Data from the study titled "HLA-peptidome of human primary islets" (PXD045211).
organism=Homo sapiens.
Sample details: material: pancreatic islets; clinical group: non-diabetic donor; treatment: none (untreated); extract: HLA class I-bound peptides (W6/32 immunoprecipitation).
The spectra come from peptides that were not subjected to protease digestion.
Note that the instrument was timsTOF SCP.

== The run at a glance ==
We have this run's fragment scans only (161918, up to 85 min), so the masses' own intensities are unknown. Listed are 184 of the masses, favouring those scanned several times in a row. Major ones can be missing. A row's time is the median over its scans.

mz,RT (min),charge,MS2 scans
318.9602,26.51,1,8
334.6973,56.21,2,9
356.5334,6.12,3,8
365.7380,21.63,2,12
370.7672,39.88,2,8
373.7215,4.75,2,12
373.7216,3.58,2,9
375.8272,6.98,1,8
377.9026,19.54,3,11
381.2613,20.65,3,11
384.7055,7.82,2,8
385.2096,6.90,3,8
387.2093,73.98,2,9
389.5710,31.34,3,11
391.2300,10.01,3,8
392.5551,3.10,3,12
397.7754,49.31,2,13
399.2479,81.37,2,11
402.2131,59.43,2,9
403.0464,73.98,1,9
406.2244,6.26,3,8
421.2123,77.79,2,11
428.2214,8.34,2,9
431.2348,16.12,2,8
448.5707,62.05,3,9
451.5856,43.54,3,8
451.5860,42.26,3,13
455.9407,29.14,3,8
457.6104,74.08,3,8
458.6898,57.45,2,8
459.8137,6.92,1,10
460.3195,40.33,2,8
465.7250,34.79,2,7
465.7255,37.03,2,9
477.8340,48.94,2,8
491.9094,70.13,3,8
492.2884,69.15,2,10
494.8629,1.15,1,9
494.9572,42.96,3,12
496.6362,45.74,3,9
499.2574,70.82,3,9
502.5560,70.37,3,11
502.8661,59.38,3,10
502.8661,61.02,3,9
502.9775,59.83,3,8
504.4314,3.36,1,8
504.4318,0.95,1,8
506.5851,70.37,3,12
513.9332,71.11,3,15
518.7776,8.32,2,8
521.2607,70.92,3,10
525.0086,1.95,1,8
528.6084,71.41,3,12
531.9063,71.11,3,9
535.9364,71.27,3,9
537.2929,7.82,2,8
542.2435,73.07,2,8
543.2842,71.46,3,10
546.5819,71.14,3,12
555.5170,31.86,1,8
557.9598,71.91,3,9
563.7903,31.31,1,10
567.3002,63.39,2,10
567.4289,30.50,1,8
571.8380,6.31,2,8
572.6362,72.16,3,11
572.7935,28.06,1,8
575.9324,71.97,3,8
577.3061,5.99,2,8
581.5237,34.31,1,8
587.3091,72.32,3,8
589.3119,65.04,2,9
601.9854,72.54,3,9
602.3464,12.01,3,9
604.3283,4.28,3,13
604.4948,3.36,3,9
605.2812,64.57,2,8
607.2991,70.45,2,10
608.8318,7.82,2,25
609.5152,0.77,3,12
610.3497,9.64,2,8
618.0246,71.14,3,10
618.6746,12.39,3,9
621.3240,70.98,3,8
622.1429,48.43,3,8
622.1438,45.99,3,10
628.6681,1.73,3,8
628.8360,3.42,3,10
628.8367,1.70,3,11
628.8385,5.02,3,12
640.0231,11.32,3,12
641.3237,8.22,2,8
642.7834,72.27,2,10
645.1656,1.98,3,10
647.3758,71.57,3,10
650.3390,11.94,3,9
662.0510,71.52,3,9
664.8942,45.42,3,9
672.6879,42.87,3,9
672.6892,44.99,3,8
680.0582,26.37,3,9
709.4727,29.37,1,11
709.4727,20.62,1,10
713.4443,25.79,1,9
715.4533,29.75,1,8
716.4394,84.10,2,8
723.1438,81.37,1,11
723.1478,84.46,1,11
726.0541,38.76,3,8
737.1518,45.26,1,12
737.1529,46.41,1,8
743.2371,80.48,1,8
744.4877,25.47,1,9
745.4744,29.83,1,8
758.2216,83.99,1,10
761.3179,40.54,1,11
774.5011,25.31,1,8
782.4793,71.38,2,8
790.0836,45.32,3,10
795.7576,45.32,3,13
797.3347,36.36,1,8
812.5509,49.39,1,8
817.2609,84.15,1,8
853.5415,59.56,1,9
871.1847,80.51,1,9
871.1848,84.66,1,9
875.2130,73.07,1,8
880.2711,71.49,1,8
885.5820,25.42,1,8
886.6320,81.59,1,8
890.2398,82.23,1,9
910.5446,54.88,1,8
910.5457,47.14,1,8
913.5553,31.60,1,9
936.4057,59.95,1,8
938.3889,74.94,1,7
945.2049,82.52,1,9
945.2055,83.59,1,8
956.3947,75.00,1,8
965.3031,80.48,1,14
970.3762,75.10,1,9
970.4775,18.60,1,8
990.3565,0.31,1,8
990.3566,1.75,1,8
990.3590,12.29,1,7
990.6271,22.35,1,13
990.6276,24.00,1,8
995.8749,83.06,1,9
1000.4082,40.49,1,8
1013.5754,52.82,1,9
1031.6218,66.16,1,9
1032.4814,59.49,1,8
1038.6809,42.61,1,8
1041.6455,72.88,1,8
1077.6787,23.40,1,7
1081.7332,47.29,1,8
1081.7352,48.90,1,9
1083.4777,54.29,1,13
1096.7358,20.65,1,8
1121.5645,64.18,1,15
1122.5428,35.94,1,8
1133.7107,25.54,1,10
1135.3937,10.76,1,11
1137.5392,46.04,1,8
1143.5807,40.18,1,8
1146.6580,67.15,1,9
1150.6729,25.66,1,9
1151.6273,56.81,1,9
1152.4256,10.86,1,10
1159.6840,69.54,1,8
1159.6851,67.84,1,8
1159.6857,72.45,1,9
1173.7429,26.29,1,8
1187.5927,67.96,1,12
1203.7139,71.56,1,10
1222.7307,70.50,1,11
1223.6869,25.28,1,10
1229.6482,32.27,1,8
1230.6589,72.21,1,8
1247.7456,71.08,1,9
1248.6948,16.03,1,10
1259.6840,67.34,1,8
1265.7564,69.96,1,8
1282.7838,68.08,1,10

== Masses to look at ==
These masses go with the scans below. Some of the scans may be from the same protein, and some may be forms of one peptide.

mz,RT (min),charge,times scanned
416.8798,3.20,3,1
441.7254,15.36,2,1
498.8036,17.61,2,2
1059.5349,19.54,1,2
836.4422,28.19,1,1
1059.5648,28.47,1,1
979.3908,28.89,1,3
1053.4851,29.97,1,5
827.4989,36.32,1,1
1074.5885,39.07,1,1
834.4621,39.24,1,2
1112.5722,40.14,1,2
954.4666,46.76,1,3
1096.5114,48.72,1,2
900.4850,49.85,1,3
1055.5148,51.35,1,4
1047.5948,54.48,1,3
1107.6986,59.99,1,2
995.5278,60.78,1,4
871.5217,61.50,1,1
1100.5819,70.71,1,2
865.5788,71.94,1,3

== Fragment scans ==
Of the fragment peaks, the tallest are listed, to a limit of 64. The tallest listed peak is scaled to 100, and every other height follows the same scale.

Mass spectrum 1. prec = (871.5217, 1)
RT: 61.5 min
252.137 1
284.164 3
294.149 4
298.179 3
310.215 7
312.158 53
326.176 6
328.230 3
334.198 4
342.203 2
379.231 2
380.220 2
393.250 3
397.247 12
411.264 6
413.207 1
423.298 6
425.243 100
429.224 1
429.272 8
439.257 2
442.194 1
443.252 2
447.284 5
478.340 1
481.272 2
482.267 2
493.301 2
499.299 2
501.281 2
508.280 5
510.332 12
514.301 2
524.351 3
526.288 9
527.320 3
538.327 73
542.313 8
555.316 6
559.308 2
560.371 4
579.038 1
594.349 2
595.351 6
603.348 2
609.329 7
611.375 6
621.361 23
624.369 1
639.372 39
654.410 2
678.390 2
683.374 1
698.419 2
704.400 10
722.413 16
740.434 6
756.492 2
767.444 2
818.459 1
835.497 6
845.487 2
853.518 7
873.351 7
Best candidate: DPVILTTI
Certainty: 99%
Other candidates: none found
Source protein: Ubiquitin carboxyl-terminal hydrolase 24 (USP24, Q9UPU5)
Fragment matches:
- b4+, 425.243
- b5+, 538.327
- b3+, 312.158
- b6+, 639.372
- b6-H2O+, 621.361
- b7-H2O+, 722.413
- a4+, 397.247
- a5+, 510.332
- y4-H2O+, 429.272
- internal PVI, 310.215
- a6+, 611.375
- internal PVIL, 423.298
- y4+, 447.284
- y3+, 334.198
- y5+, 560.371
- internal PVILT, 524.351
- internal ILT, 328.230
- a3+, 284.164
- y7+, 756.492

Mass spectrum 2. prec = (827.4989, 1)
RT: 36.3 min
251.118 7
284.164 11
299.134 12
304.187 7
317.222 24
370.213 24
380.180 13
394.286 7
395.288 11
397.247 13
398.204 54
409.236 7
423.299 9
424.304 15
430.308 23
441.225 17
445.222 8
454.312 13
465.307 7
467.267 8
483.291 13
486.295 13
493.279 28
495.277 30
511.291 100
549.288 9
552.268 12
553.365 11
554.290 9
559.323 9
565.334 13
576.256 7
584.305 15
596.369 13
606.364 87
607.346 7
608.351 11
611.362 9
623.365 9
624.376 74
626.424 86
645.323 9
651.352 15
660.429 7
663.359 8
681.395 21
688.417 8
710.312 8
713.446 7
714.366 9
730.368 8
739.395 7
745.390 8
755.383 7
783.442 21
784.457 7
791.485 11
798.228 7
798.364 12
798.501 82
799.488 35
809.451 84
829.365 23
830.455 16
Best candidate: NSPVLIGK
Certainty: 99%
Other candidates: none found
Source protein: Beta-alanine-activating enzyme (AASDH, Q4L235)
Fragment matches:
- b5+, 511.291
- b6-H2O+, 606.364
- y6+, 626.424
- b6+, 624.376
- b4+, 398.204
- b5-H2O+, 493.279
- y3+, 317.222
- a4+, 370.213
- y4+, 430.308
- b7+, 681.395
- a5+, 483.291
- internal SPVL, 397.247
- b3+, 299.134
- internal SPV, 284.164
- internal PVLI, 423.299
- y7+, 713.446
- b6-NH3+, 607.346

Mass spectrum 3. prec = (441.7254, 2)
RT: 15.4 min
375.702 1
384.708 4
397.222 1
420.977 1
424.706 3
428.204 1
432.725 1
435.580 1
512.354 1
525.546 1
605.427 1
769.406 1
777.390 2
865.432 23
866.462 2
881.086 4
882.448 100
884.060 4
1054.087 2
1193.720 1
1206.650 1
Best candidate: unknown

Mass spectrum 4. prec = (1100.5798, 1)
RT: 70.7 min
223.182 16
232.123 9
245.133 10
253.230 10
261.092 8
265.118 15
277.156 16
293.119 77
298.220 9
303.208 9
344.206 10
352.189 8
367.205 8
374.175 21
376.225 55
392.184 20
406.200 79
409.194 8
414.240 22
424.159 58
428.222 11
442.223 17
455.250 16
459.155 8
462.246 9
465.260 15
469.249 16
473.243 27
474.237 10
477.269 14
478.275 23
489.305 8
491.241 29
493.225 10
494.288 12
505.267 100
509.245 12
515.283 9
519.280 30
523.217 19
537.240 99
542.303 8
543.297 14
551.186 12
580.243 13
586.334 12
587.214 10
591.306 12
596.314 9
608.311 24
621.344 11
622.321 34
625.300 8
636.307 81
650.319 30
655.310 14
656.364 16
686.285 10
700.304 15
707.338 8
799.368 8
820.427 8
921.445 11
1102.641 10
Best candidate: VLYEMLYGL
Certainty: 98%
Other candidates: none found
Source protein: Serine/threonine-protein kinase Sgk1 (SGK1, O00141) (or a close relative)
Fragment matches:
- b4+, 505.267
- internal LYEM, 537.240
- b5+, 636.307
- internal LYE, 406.200
- internal YEM, 424.159
- b3+, 376.225
- a5+, 608.311
- internal EML, 374.175
- a4+, 477.269
- y5+, 596.314
- y6-H2O+, 707.338
- y3+, 352.189

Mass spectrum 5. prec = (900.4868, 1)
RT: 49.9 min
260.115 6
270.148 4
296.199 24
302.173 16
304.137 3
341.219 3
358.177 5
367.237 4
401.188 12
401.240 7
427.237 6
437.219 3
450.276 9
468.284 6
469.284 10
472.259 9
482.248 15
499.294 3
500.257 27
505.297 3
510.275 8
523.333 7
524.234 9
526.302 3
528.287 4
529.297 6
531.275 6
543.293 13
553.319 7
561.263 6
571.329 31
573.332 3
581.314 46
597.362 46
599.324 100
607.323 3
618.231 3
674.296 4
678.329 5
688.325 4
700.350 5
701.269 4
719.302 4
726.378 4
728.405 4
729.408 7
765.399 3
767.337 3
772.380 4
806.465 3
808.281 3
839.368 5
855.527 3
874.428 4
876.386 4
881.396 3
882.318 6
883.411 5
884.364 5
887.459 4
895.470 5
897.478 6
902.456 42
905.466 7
Best candidate: ATMPVVPSV
Certainty: 99%
Other candidates: none found
Source protein: Endophilin-B2 (SH3GLB2, Q9NR46)
Fragment matches:
- b6+, 599.324
- b6-H2O+, 581.314
- y6+, 597.362
- a6+, 571.329
- b5+, 500.257
- internal PVV, 296.199
- y3+, 302.173
- b5-H2O+, 482.248
- b4+, 401.188
- a5+, 472.259
- y4+, 401.240
- internal MPVV, 427.237
- y7+, 728.405
- b3+, 304.137
- b8-H2O+, 765.399

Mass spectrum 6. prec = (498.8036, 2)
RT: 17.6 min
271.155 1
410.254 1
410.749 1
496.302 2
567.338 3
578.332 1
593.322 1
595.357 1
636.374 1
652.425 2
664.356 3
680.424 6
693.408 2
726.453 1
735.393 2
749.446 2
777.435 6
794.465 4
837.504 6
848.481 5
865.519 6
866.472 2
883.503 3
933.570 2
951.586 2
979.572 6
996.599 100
Best candidate: NRPKALNAL
Certainty: 98%
Other candidates: none found
Source protein: Enoyl-CoA hydratase, mitochondrial (ECHS1, P30084)
Fragment matches:
- precursor+, 996.599
- a8+, 837.504
- b8+, 865.519
- b6+, 680.424
- b7-NH3+, 777.435
- b8-NH3+, 848.481
- b7+, 794.465
- b5+, 567.338
- a6+, 652.425
- b4+, 496.302
- y7+, 726.453
- b2+, 271.155

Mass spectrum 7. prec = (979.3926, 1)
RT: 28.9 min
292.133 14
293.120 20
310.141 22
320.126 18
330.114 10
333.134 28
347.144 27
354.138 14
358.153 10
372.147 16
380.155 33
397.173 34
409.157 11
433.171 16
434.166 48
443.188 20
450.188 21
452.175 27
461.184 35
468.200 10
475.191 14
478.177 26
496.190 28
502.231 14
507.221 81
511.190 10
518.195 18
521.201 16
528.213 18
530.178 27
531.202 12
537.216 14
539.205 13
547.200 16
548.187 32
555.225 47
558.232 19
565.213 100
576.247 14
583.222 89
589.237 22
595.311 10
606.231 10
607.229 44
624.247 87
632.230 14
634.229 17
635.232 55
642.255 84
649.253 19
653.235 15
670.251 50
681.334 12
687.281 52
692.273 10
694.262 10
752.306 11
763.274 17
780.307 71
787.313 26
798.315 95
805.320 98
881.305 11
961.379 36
Best candidate: SSYGGMSQY
Certainty: 99%
Other candidates: none found
Source protein: Forkhead box protein O1 (FOXO1, Q12778)
Fragment matches:
- b6-H2O+, 565.213
- y7+, 805.320
- b8+, 798.315
- b6+, 583.222
- y6-H2O+, 624.247
- y6+, 642.255
- b8-H2O+, 780.307
- b7+, 670.251
- b5-H2O+, 434.166
- a6+, 555.225
- precursor-H2O+, 961.379
- y3+, 397.173
- b5+, 452.175
- internal MSQ, 347.144
- y7-H2O+, 787.313
- y2+, 310.141
- y4+, 528.213
- y2-H2O+, 292.133
- internal YGGM, 409.157
- y4-NH3+, 511.190

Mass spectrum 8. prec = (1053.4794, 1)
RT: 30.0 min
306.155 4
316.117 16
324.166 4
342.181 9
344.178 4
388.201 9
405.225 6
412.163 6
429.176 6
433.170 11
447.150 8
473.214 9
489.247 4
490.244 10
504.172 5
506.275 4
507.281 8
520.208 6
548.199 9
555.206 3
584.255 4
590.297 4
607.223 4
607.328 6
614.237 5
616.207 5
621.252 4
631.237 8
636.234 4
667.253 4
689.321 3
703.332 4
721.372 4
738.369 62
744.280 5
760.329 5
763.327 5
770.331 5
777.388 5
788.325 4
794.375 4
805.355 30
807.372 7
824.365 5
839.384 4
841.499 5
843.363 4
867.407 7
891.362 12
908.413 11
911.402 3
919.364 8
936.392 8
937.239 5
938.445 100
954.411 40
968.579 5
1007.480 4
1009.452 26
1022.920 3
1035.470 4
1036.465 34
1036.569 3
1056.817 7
Best candidate: DAEMTTRMV
Certainty: 99%
Other candidates: none found
Source protein: Proteasome subunit beta type-10 (PSMB10, P40306)
Fragment matches:
- y8+, 938.445
- y6+, 738.369
- precursor-NH3+, 1036.465
- b7+, 805.355
- b3+, 316.117
- internal AEMT, 433.170
- internal MTTR, 490.244
- b5+, 548.199
- b4+, 447.150
- b8-NH3+, 919.364
- b8+, 936.392
- b6-H2O+, 631.237
- y7+, 867.407
- y5+, 607.328
- y3+, 405.225
- a5+, 520.208
- precursor-H2O+, 1035.470
- y5-NH3+, 590.297
- b7-NH3+, 788.325
- y4-NH3+, 489.247
- y4+, 506.275

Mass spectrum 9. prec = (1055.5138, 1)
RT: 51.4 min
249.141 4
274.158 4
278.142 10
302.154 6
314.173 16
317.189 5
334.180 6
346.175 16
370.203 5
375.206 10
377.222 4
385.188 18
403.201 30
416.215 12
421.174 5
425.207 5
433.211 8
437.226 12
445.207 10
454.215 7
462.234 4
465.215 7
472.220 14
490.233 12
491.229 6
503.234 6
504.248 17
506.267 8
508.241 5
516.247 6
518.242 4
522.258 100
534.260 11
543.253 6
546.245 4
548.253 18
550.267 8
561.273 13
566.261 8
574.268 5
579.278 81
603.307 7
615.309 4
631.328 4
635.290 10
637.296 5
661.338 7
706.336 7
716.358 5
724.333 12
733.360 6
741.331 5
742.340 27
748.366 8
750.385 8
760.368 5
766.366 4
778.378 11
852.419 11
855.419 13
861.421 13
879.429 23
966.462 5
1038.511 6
Best candidate: AELYGPFTSA
Certainty: 99%
Other candidates: none found
Source protein: CD2 antigen cytoplasmic tail-binding protein 2 (CD2BP2, O95400)
Fragment matches:
- y5+, 522.258
- y6+, 579.278
- internal GPFT, 403.201
- y7+, 742.340
- b8+, 879.429
- y5-H2O+, 504.248
- b3+, 314.173
- internal PFT, 346.175
- y8+, 855.419
- y6-H2O+, 561.273
- b8-H2O+, 861.421
- y7-H2O+, 724.333
- b5+, 534.260
- b7+, 778.378
- y3+, 278.142
- a5+, 506.267
- a7+, 750.385
- internal PFTS, 433.211
- internal YGPF, 465.215
- b5-H2O+, 516.247
- internal GPF, 302.154
- internal LYG, 334.180
- y4+, 425.207
- b9+, 966.462
- b7-H2O+, 760.368
- b6+, 631.328

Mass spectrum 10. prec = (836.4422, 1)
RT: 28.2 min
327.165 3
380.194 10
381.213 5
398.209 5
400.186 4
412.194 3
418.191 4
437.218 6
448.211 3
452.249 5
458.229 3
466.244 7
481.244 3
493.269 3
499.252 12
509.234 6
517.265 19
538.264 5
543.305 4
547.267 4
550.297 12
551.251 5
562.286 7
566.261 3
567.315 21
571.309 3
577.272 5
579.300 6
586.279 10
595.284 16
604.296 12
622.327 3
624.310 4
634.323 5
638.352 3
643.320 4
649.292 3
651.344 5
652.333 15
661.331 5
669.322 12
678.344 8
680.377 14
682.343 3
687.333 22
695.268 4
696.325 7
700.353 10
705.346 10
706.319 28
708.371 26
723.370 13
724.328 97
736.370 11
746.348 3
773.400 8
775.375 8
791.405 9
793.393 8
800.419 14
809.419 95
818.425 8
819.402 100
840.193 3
Best candidate: SAVSATSTI
Certainty: 99%
Other candidates: none found
Source protein: Glutathione hydrolase 1 proenzyme (GGT1, P19440) (or a close relative)
Fragment matches:
- precursor-NH3+, 819.402
- b8-H2O+, 687.333
- b6+, 517.265
- b7+, 604.296
- b6-H2O+, 499.252
- b7-H2O+, 586.279
- b8+, 705.346
- precursor-H2O+, 818.425
- y6+, 579.300
- b5-H2O+, 398.209
- b4-H2O+, 327.165

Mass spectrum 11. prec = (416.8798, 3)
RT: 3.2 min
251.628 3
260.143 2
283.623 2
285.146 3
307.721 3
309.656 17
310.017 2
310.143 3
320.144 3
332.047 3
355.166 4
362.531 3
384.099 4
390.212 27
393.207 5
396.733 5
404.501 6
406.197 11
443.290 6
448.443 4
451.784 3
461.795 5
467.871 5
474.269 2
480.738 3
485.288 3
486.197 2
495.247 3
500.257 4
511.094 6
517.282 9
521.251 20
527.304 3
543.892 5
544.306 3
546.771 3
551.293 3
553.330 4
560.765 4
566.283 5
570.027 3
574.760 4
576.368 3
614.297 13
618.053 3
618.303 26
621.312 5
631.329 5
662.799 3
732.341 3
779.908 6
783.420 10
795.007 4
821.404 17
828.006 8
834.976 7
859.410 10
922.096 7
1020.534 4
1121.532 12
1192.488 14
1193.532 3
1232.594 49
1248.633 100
Best candidate: KMKENPMTNR
Certainty: 99%
Other candidates: none found
Source protein: Sulfotransferase 1C2 (SULT1C2, O00338)
Fragment matches:
- precursor+, 1248.633
- y3+, 390.212
- y5+, 618.303
- y4+, 521.251
- y5++, 309.656
- b5-NH3+, 614.297
- b7+, 859.410
- b4+, 517.282
- b5+, 631.329
- b4-NH3+, 500.257
- y9++, 560.765
- y6+, 732.341
- y8++, 495.247
- b8++, 480.738
- b2+, 260.143

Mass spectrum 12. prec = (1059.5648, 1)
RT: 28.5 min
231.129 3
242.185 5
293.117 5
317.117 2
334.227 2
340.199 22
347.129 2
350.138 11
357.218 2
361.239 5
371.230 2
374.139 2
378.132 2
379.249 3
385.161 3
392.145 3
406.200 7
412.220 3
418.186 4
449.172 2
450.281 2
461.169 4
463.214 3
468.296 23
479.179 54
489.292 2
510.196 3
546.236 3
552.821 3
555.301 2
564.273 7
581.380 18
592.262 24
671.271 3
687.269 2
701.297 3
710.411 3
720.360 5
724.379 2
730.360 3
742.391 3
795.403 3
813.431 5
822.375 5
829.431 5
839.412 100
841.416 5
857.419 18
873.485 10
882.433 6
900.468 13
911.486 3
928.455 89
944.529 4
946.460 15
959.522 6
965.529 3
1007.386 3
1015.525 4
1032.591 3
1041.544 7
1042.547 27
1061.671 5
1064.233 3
Best candidate: DAYELKHAL
Certainty: 99%
Other candidates: none found
Source protein: Annexin A5 (ANXA5, P08758)
Fragment matches:
- b7-H2O+, 839.412
- b8+, 928.455
- b4+, 479.179
- b5+, 592.262
- y4+, 468.296
- y3+, 340.199
- y5+, 581.380
- b7+, 857.419
- a8+, 900.468
- b3+, 350.138
- y7+, 873.485
- precursor-H2O+, 1041.544
- internal YEL, 406.200
- a5+, 564.273
- a7+, 829.431
- internal LK, 242.185
- b6+, 720.360
- internal YE, 293.117
- b4-H2O+, 461.169
- y8+, 944.529
- internal LKH, 379.249
- internal ELK, 371.230
- y4-H2O+, 450.281

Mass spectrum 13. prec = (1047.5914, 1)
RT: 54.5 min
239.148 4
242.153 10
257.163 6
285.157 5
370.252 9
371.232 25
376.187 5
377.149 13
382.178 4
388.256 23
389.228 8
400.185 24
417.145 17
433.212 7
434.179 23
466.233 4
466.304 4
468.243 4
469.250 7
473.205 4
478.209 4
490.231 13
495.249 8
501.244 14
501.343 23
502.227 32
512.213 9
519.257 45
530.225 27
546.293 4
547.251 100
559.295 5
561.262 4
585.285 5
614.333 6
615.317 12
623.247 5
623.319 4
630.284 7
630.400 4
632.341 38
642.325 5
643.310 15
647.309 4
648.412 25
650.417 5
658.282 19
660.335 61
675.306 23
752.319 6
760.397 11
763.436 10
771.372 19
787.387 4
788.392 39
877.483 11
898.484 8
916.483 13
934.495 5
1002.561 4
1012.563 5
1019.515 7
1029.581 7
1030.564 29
Best candidate: GLNDFIQKI
Certainty: 99%
Other candidates: none found
Source protein: Serine/threonine-protein kinase Sgk1 (SGK1, O00141)
Fragment matches:
- b5+, 547.251
- b6+, 660.335
- a5+, 519.257
- b7+, 788.392
- a6+, 632.341
- precursor-NH3+, 1030.564
- b5-NH3+, 530.225
- y5+, 648.412
- b4+, 400.185
- y4+, 501.343
- y3+, 388.256
- b7-NH3+, 771.372
- b6-NH3+, 643.310
- b8+, 916.483
- internal LNDF, 490.231
- internal NDF, 377.149
- a7+, 760.397
- y7+, 877.483
- y6+, 763.436
- internal IQ, 242.153
- b8-H2O+, 898.484
- precursor-H2O+, 1029.581
- a3+, 257.163
- b6-H2O+, 642.325
- b3+, 285.157
- internal DFI, 376.187
- b4-H2O+, 382.178

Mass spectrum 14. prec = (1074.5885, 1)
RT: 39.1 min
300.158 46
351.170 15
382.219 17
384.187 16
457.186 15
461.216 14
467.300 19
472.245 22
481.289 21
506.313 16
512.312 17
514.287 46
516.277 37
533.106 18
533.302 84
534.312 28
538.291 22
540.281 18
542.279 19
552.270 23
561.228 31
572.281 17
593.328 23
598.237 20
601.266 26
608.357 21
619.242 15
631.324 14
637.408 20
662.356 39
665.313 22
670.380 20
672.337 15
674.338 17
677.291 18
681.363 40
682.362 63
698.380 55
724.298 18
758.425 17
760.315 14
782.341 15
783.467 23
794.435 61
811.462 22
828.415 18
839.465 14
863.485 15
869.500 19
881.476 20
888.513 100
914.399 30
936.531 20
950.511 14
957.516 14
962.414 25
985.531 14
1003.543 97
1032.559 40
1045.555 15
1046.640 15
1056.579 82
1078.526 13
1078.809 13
Best candidate: GELLERLSSA
Certainty: 99%
Other candidates: none found
Source protein: Centromere/kinetochore protein zw10 homolog (ZW10, O43264)
Fragment matches:
- y8+, 888.513
- y5+, 533.302
- precursor-H2O+, 1056.579
- b7-NH3+, 794.435
- b6+, 698.380
- b3+, 300.158
- a5+, 514.287
- b6-NH3+, 681.363
- y6+, 662.356
- y5-NH3+, 516.277
- y5+ 13C, 534.312
- a7+, 783.467
- b7+, 811.462
- a6+, 670.380
- b8-NH3+, 881.476
- b5+, 542.279
- internal LLER, 512.312
- b9+, 985.531

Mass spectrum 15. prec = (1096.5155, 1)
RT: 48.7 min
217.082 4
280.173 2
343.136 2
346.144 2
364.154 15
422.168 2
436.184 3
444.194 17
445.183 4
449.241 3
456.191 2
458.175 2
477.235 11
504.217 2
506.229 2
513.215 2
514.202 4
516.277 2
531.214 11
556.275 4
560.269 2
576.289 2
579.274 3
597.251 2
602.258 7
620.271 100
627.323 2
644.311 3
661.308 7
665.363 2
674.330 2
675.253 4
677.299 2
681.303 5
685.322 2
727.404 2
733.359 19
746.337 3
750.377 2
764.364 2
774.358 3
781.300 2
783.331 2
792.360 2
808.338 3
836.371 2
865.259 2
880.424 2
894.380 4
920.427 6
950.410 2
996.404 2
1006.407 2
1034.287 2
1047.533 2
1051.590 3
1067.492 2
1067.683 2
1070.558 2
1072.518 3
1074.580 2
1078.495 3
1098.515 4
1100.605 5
Best candidate: SEFLPSMQSA
Certainty: 99%
Other candidates: none found
Source protein: Centromere/kinetochore protein zw10 homolog (ZW10, O43264)
Fragment matches:
- y6+, 620.271
- y7+, 733.359
- internal PSMQ, 444.194
- b3+, 364.154
- b4+, 477.235
- y6-H2O+, 602.258
- b6+, 661.308
- b8+, 920.427
- b5-H2O+, 556.275
- b2+, 217.082
- b7-H2O+, 774.358
- y4+, 436.184
- a4+, 449.241
- precursor-H2O+, 1078.495
- b7+, 792.360
- y8+, 880.424
- a7+, 764.364

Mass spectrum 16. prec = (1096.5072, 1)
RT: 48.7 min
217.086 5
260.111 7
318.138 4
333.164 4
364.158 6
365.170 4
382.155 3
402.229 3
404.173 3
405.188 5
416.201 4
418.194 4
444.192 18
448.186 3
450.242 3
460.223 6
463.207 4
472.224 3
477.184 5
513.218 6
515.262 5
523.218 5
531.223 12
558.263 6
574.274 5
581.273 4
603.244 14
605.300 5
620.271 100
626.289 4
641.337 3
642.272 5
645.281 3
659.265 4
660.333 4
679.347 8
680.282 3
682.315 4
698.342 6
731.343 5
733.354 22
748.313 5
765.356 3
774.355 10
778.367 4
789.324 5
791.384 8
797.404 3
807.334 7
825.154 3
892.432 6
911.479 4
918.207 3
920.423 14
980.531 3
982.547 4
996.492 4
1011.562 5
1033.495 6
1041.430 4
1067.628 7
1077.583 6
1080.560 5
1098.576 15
The same precursor as scan 15 and at about the same time. Recurring here: that scan's b2+, b3+, b8+, y6+ and y7+.
Best candidate: SEFLPSMQSA
Certainty: 98%
Other candidates: none found
Source protein: Centromere/kinetochore protein zw10 homolog (ZW10, O43264)
Fragment matches:
- y6+, 620.271
- y7+, 733.354
- internal PSMQ, 444.192
- b8+, 920.423
- y6-NH3+, 603.244
- internal PSMQS, 531.223
- b7-H2O+, 774.355
- a8+, 892.432
- b3+, 364.158
- b5+, 574.274
- y5+, 523.218
- b2+, 217.086

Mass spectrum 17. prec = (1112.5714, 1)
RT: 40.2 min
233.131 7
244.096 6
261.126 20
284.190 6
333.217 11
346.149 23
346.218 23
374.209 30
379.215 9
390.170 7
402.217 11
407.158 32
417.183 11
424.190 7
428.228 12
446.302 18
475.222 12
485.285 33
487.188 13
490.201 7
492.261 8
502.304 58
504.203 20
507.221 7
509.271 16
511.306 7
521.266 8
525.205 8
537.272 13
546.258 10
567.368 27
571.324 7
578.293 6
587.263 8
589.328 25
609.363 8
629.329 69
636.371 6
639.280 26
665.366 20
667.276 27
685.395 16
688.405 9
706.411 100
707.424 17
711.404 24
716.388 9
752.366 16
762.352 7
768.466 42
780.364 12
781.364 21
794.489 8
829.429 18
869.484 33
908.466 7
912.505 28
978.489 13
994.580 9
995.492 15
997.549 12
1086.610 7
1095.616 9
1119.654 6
Best candidate: DQYPYLKSV
Certainty: 99%
Other candidates: none found
Source protein: Perilipin-2 (PLIN2, Q99541)
Fragment matches:
- y6+, 706.411
- internal PYLK, 502.304
- y7+, 869.484
- b3+, 407.158
- internal PYL, 374.209
- b5+, 667.276
- a5+, 639.280
- b4+, 504.203
- y4+, 446.302
- y6+ 13C, 707.424
- a6+, 752.366
- b8+, 995.492
- internal YPYL, 537.272
- b8-NH3+, 978.489
- b4-NH3+, 487.188
- y8+, 997.549
- b6+, 780.364
- y3+, 333.217
- y6-H2O+, 688.405
- y5+, 609.363
- b7+, 908.466
- b6-H2O+, 762.352
- internal YPY, 424.190
- b2+, 244.096

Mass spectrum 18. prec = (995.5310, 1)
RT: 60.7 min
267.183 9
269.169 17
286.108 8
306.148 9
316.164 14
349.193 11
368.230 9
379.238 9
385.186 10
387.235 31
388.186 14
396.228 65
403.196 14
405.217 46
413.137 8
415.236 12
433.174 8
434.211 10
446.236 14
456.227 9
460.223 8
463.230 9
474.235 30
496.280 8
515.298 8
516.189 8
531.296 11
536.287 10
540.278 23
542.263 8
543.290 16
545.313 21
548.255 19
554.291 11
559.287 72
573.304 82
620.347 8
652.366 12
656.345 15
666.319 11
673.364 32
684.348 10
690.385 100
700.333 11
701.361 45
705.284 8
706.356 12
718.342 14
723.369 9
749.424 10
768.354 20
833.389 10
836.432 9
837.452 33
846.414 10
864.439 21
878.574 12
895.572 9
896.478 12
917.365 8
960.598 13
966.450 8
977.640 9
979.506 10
Best candidate: SAFPAVQYL
Certainty: 99%
Other candidates: none found
Source protein: G protein pathway suppressor 2 (GPS2, Q13227)
Fragment matches:
- y6+, 690.385
- b6+, 573.304
- internal PAVQY, 559.287
- internal PAVQ, 396.228
- y3-H2O+, 405.217
- b7+, 701.361
- y7+, 837.452
- y6-NH3+, 673.364
- b5+, 474.235
- b8+, 864.439
- a6+, 545.313
- internal AFP, 316.164
- b4+, 403.196
- a5+, 446.236
- internal FPAV, 415.236
- b4-H2O+, 385.186
- b7-NH3+, 684.348
- b8-H2O+, 846.414
- b3+, 306.148
- b5-H2O+, 456.227
- a8+, 836.432

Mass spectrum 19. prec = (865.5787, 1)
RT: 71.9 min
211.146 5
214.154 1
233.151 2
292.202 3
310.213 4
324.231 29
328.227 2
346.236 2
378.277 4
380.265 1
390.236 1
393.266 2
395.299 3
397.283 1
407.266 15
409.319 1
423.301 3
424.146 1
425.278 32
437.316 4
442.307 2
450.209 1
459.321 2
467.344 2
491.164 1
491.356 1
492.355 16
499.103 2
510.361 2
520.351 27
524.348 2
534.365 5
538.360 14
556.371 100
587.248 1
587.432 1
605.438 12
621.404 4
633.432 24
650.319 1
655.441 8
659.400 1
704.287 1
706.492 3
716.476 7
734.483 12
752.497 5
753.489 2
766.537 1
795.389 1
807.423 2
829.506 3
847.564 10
Best candidate: LPVPLLTI
Certainty: 99%
Other candidates: none found
Source protein: Very-long-chain 3-oxoacyl-CoA reductase (HSD17B12, Q53GQ0)
Fragment matches:
- y5+, 556.371
- internal PLLT, 425.278
- internal PLL, 324.231
- b5+, 520.351
- b6+, 633.432
- a5+, 492.355
- b4+, 407.266
- y5-H2O+, 538.360
- b7+, 734.483
- a6+, 605.438
- precursor-H2O+, 847.564
- y6+, 655.441
- b7-H2O+, 716.476
- y7+, 752.497
- b2+, 211.146
- b3+, 310.213
- internal PVPLLT, 621.404
- a7+, 706.492
- internal VPLL, 423.301
- y4+, 459.321
- y3-H2O+, 328.227
- y7+ 13C, 753.489
- y2+, 233.151
- y3+, 346.236

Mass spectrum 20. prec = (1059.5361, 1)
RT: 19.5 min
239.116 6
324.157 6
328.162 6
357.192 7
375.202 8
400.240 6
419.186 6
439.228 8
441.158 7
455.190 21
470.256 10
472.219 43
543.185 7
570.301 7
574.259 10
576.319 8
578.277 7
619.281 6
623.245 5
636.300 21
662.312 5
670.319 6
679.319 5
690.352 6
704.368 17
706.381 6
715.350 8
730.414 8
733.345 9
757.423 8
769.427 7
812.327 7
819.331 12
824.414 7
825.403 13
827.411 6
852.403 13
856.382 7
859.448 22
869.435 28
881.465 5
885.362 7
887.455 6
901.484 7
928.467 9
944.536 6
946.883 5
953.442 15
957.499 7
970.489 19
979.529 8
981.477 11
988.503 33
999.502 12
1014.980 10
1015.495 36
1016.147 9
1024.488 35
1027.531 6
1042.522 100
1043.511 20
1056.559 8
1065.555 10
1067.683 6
Best candidate: AERDFIHTA
Certainty: 99%
Other candidates: none found
Source protein: Endophilin-B2 (SH3GLB2, Q9NR46)
Fragment matches:
- precursor-NH3+, 1042.522
- b4+, 472.219
- y8+, 988.503
- b7+, 869.435
- y7+, 859.448
- b4-NH3+, 455.190
- precursor-NH3+ 13C, 1043.511
- b8+, 970.489
- b8-NH3+, 953.442
- b7-NH3+, 852.403
- b6-NH3+, 715.350
- b3+, 357.192
- y5-H2O+, 570.301
- b5+, 619.281
- y3+, 328.162
- internal HT, 239.116

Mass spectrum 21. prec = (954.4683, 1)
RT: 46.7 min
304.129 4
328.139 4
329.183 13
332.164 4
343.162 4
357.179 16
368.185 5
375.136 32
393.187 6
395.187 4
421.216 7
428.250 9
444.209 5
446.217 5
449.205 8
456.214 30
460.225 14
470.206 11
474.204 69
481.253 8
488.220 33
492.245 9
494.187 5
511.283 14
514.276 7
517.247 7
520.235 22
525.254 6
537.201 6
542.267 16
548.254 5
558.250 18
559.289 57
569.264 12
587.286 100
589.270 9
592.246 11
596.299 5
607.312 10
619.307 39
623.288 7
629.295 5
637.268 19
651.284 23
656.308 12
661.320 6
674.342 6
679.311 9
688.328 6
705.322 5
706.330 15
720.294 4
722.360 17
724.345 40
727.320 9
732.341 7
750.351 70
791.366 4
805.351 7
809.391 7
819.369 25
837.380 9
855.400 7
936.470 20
Best candidate: VMAGDIYSV
Certainty: 99%
Other candidates: none found
Source protein: Perilipin-2 (PLIN2, Q99541)
Fragment matches:
- b6+, 587.286
- b7+, 750.351
- b5+, 474.204
- a6+, 559.289
- y7+, 724.345
- internal MAGD, 375.136
- b8-H2O+, 819.369
- precursor-H2O+, 936.470
- a7+, 722.360
- internal AGDI, 357.179
- y7-H2O+, 706.330
- b6-H2O+, 569.264
- b8+, 837.380
- y4+, 481.253
- internal GDIY, 449.205
- a8+, 809.391
- y8+, 855.400
- b7-H2O+, 732.341
- y5+, 596.299
- y3+, 368.185

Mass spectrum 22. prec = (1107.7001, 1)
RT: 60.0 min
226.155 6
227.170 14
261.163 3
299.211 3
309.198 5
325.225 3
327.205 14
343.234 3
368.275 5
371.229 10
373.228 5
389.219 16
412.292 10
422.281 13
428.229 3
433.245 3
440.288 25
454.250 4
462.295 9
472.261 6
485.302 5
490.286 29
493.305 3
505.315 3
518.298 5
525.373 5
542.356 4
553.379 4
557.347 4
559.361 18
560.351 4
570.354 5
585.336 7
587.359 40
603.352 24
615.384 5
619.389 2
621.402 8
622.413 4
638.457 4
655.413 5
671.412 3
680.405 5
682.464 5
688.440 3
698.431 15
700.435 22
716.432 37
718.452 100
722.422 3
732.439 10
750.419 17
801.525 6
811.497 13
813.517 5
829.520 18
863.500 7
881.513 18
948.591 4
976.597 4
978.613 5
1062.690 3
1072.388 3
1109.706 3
Best candidate: ILYPKTLFL
Certainty: 99%
Other candidates: none found
Source protein: Protein phosphatase 3 catalytic subunit alpha (PPP3CA, Q08209)
Fragment matches:
- y6+, 718.452
- internal PKTLF, 587.359
- b6+, 716.432
- internal PKTL, 440.288
- y6-H2O+, 700.435
- b7+, 829.520
- y7+, 881.513
- internal YPK, 389.219
- b6-H2O+, 698.431
- internal PKT, 327.205
- b2+, 227.170
- b7-H2O+, 811.497
- y5+, 621.402
- y7-H2O+, 863.500
- a7+, 801.525
- internal PK, 226.155
- internal PKT-H2O, 309.198
- b5+, 615.384
- a8+, 948.591
- b8+, 976.597
- y5+ 13C, 622.413
- a6+, 688.440
- y4+, 493.305
- y2-H2O+, 261.163
- internal KTL-H2O, 325.225
- internal KTL, 343.234

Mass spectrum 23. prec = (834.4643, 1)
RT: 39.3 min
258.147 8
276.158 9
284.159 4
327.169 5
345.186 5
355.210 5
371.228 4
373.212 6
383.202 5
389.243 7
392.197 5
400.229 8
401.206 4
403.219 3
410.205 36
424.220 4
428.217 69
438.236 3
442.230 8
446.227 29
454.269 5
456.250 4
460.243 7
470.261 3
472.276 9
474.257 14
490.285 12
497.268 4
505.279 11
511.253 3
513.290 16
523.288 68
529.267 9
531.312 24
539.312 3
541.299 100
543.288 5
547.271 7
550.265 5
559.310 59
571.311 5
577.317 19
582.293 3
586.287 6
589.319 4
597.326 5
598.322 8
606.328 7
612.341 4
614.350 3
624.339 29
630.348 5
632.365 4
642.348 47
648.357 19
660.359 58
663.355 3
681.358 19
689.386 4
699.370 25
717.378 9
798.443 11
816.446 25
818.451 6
Best candidate: SVASTITGV
Certainty: 99%
Other candidates: none found
Source protein: Perilipin-2 (PLIN2, Q99541)
Fragment matches:
- b6-H2O+, 541.299
- b5-H2O+, 428.217
- b6+, 559.310
- b7+, 660.359
- b7-H2O+, 642.348
- b5+, 446.227
- precursor-H2O+, 816.446
- b8-H2O+, 699.370
- a6+, 531.312
- y6+, 577.317
- y7+, 648.357
- y5+, 490.285
- y3+, 276.158
- y5-H2O+, 472.276
- b8+, 717.378
- b3+, 258.147
- y4+, 389.243
- internal ASTI, 373.212
- y7-H2O+, 630.348
- b4-H2O+, 327.169
- b4+, 345.186
- a7+, 632.365
- y4-H2O+, 371.228
- a8+, 689.386
- internal STIT, 403.219

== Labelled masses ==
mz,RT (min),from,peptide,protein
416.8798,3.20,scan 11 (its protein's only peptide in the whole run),KMKENPMTNR,SULT1C2 (rests on one peptide)
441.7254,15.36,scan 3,unlabelled,-
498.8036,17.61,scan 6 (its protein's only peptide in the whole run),NRPKALNAL,ECHS1 (rests on one peptide)
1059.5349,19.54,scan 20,AERDFIHTA,SH3GLB2
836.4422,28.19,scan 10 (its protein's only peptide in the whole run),SAVSATSTI,GGT1 (or a close relative) (rests on one peptide)
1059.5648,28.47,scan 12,DAYELKHAL,ANXA5
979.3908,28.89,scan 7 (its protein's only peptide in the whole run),SSYGGMSQY,FOXO1 (rests on one peptide)
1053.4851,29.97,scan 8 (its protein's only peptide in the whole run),DAEMTTRMV,PSMB10 (rests on one peptide)
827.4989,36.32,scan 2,NSPVLIGK,AASDH
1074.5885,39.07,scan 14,GELLERLSSA,ZW10
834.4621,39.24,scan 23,SVASTITGV,PLIN2
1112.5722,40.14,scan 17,DQYPYLKSV,PLIN2
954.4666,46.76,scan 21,VMAGDIYSV,PLIN2
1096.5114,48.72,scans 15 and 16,SEFLPSMQSA,ZW10
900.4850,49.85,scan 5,ATMPVVPSV,SH3GLB2
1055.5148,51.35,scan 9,AELYGPFTSA,CD2BP2
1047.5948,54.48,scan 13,GLNDFIQKI,SGK1
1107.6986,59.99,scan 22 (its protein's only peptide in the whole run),ILYPKTLFL,PPP3CA (rests on one peptide)
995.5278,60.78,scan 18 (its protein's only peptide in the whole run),SAFPAVQYL,GPS2 (rests on one peptide)
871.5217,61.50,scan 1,DPVILTTI,USP24
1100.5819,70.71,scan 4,VLYEMLYGL,SGK1 (or a close relative)
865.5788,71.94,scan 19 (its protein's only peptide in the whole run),LPVPLLTI,HSD17B12 (rests on one peptide)

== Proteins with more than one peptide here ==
- Scans 4 and 13: 2 peptides of Serine/threonine-protein kinase Sgk1 (SGK1, O00141). These scans cover residues 34-42 and 286-294 of its 431 residues. 1 of the peptides could also come from a close relative.
- Scans 5 and 20: 2 peptides of Endophilin-B2 (SH3GLB2, Q9NR46). These scans cover residues 128-136 and 306-314 of its 395 residues.
- Scans 14, 15 and 16: 2 peptides of Centromere/kinetochore protein zw10 homolog (ZW10, O43264). These scans cover residues 47-56 and 598-607 of its 779 residues.
- Scans 17, 21 and 23: 3 peptides of Perilipin-2 (PLIN2, Q99541). These scans cover residues 38-46, 129-137 and 348-356 of its 437 residues.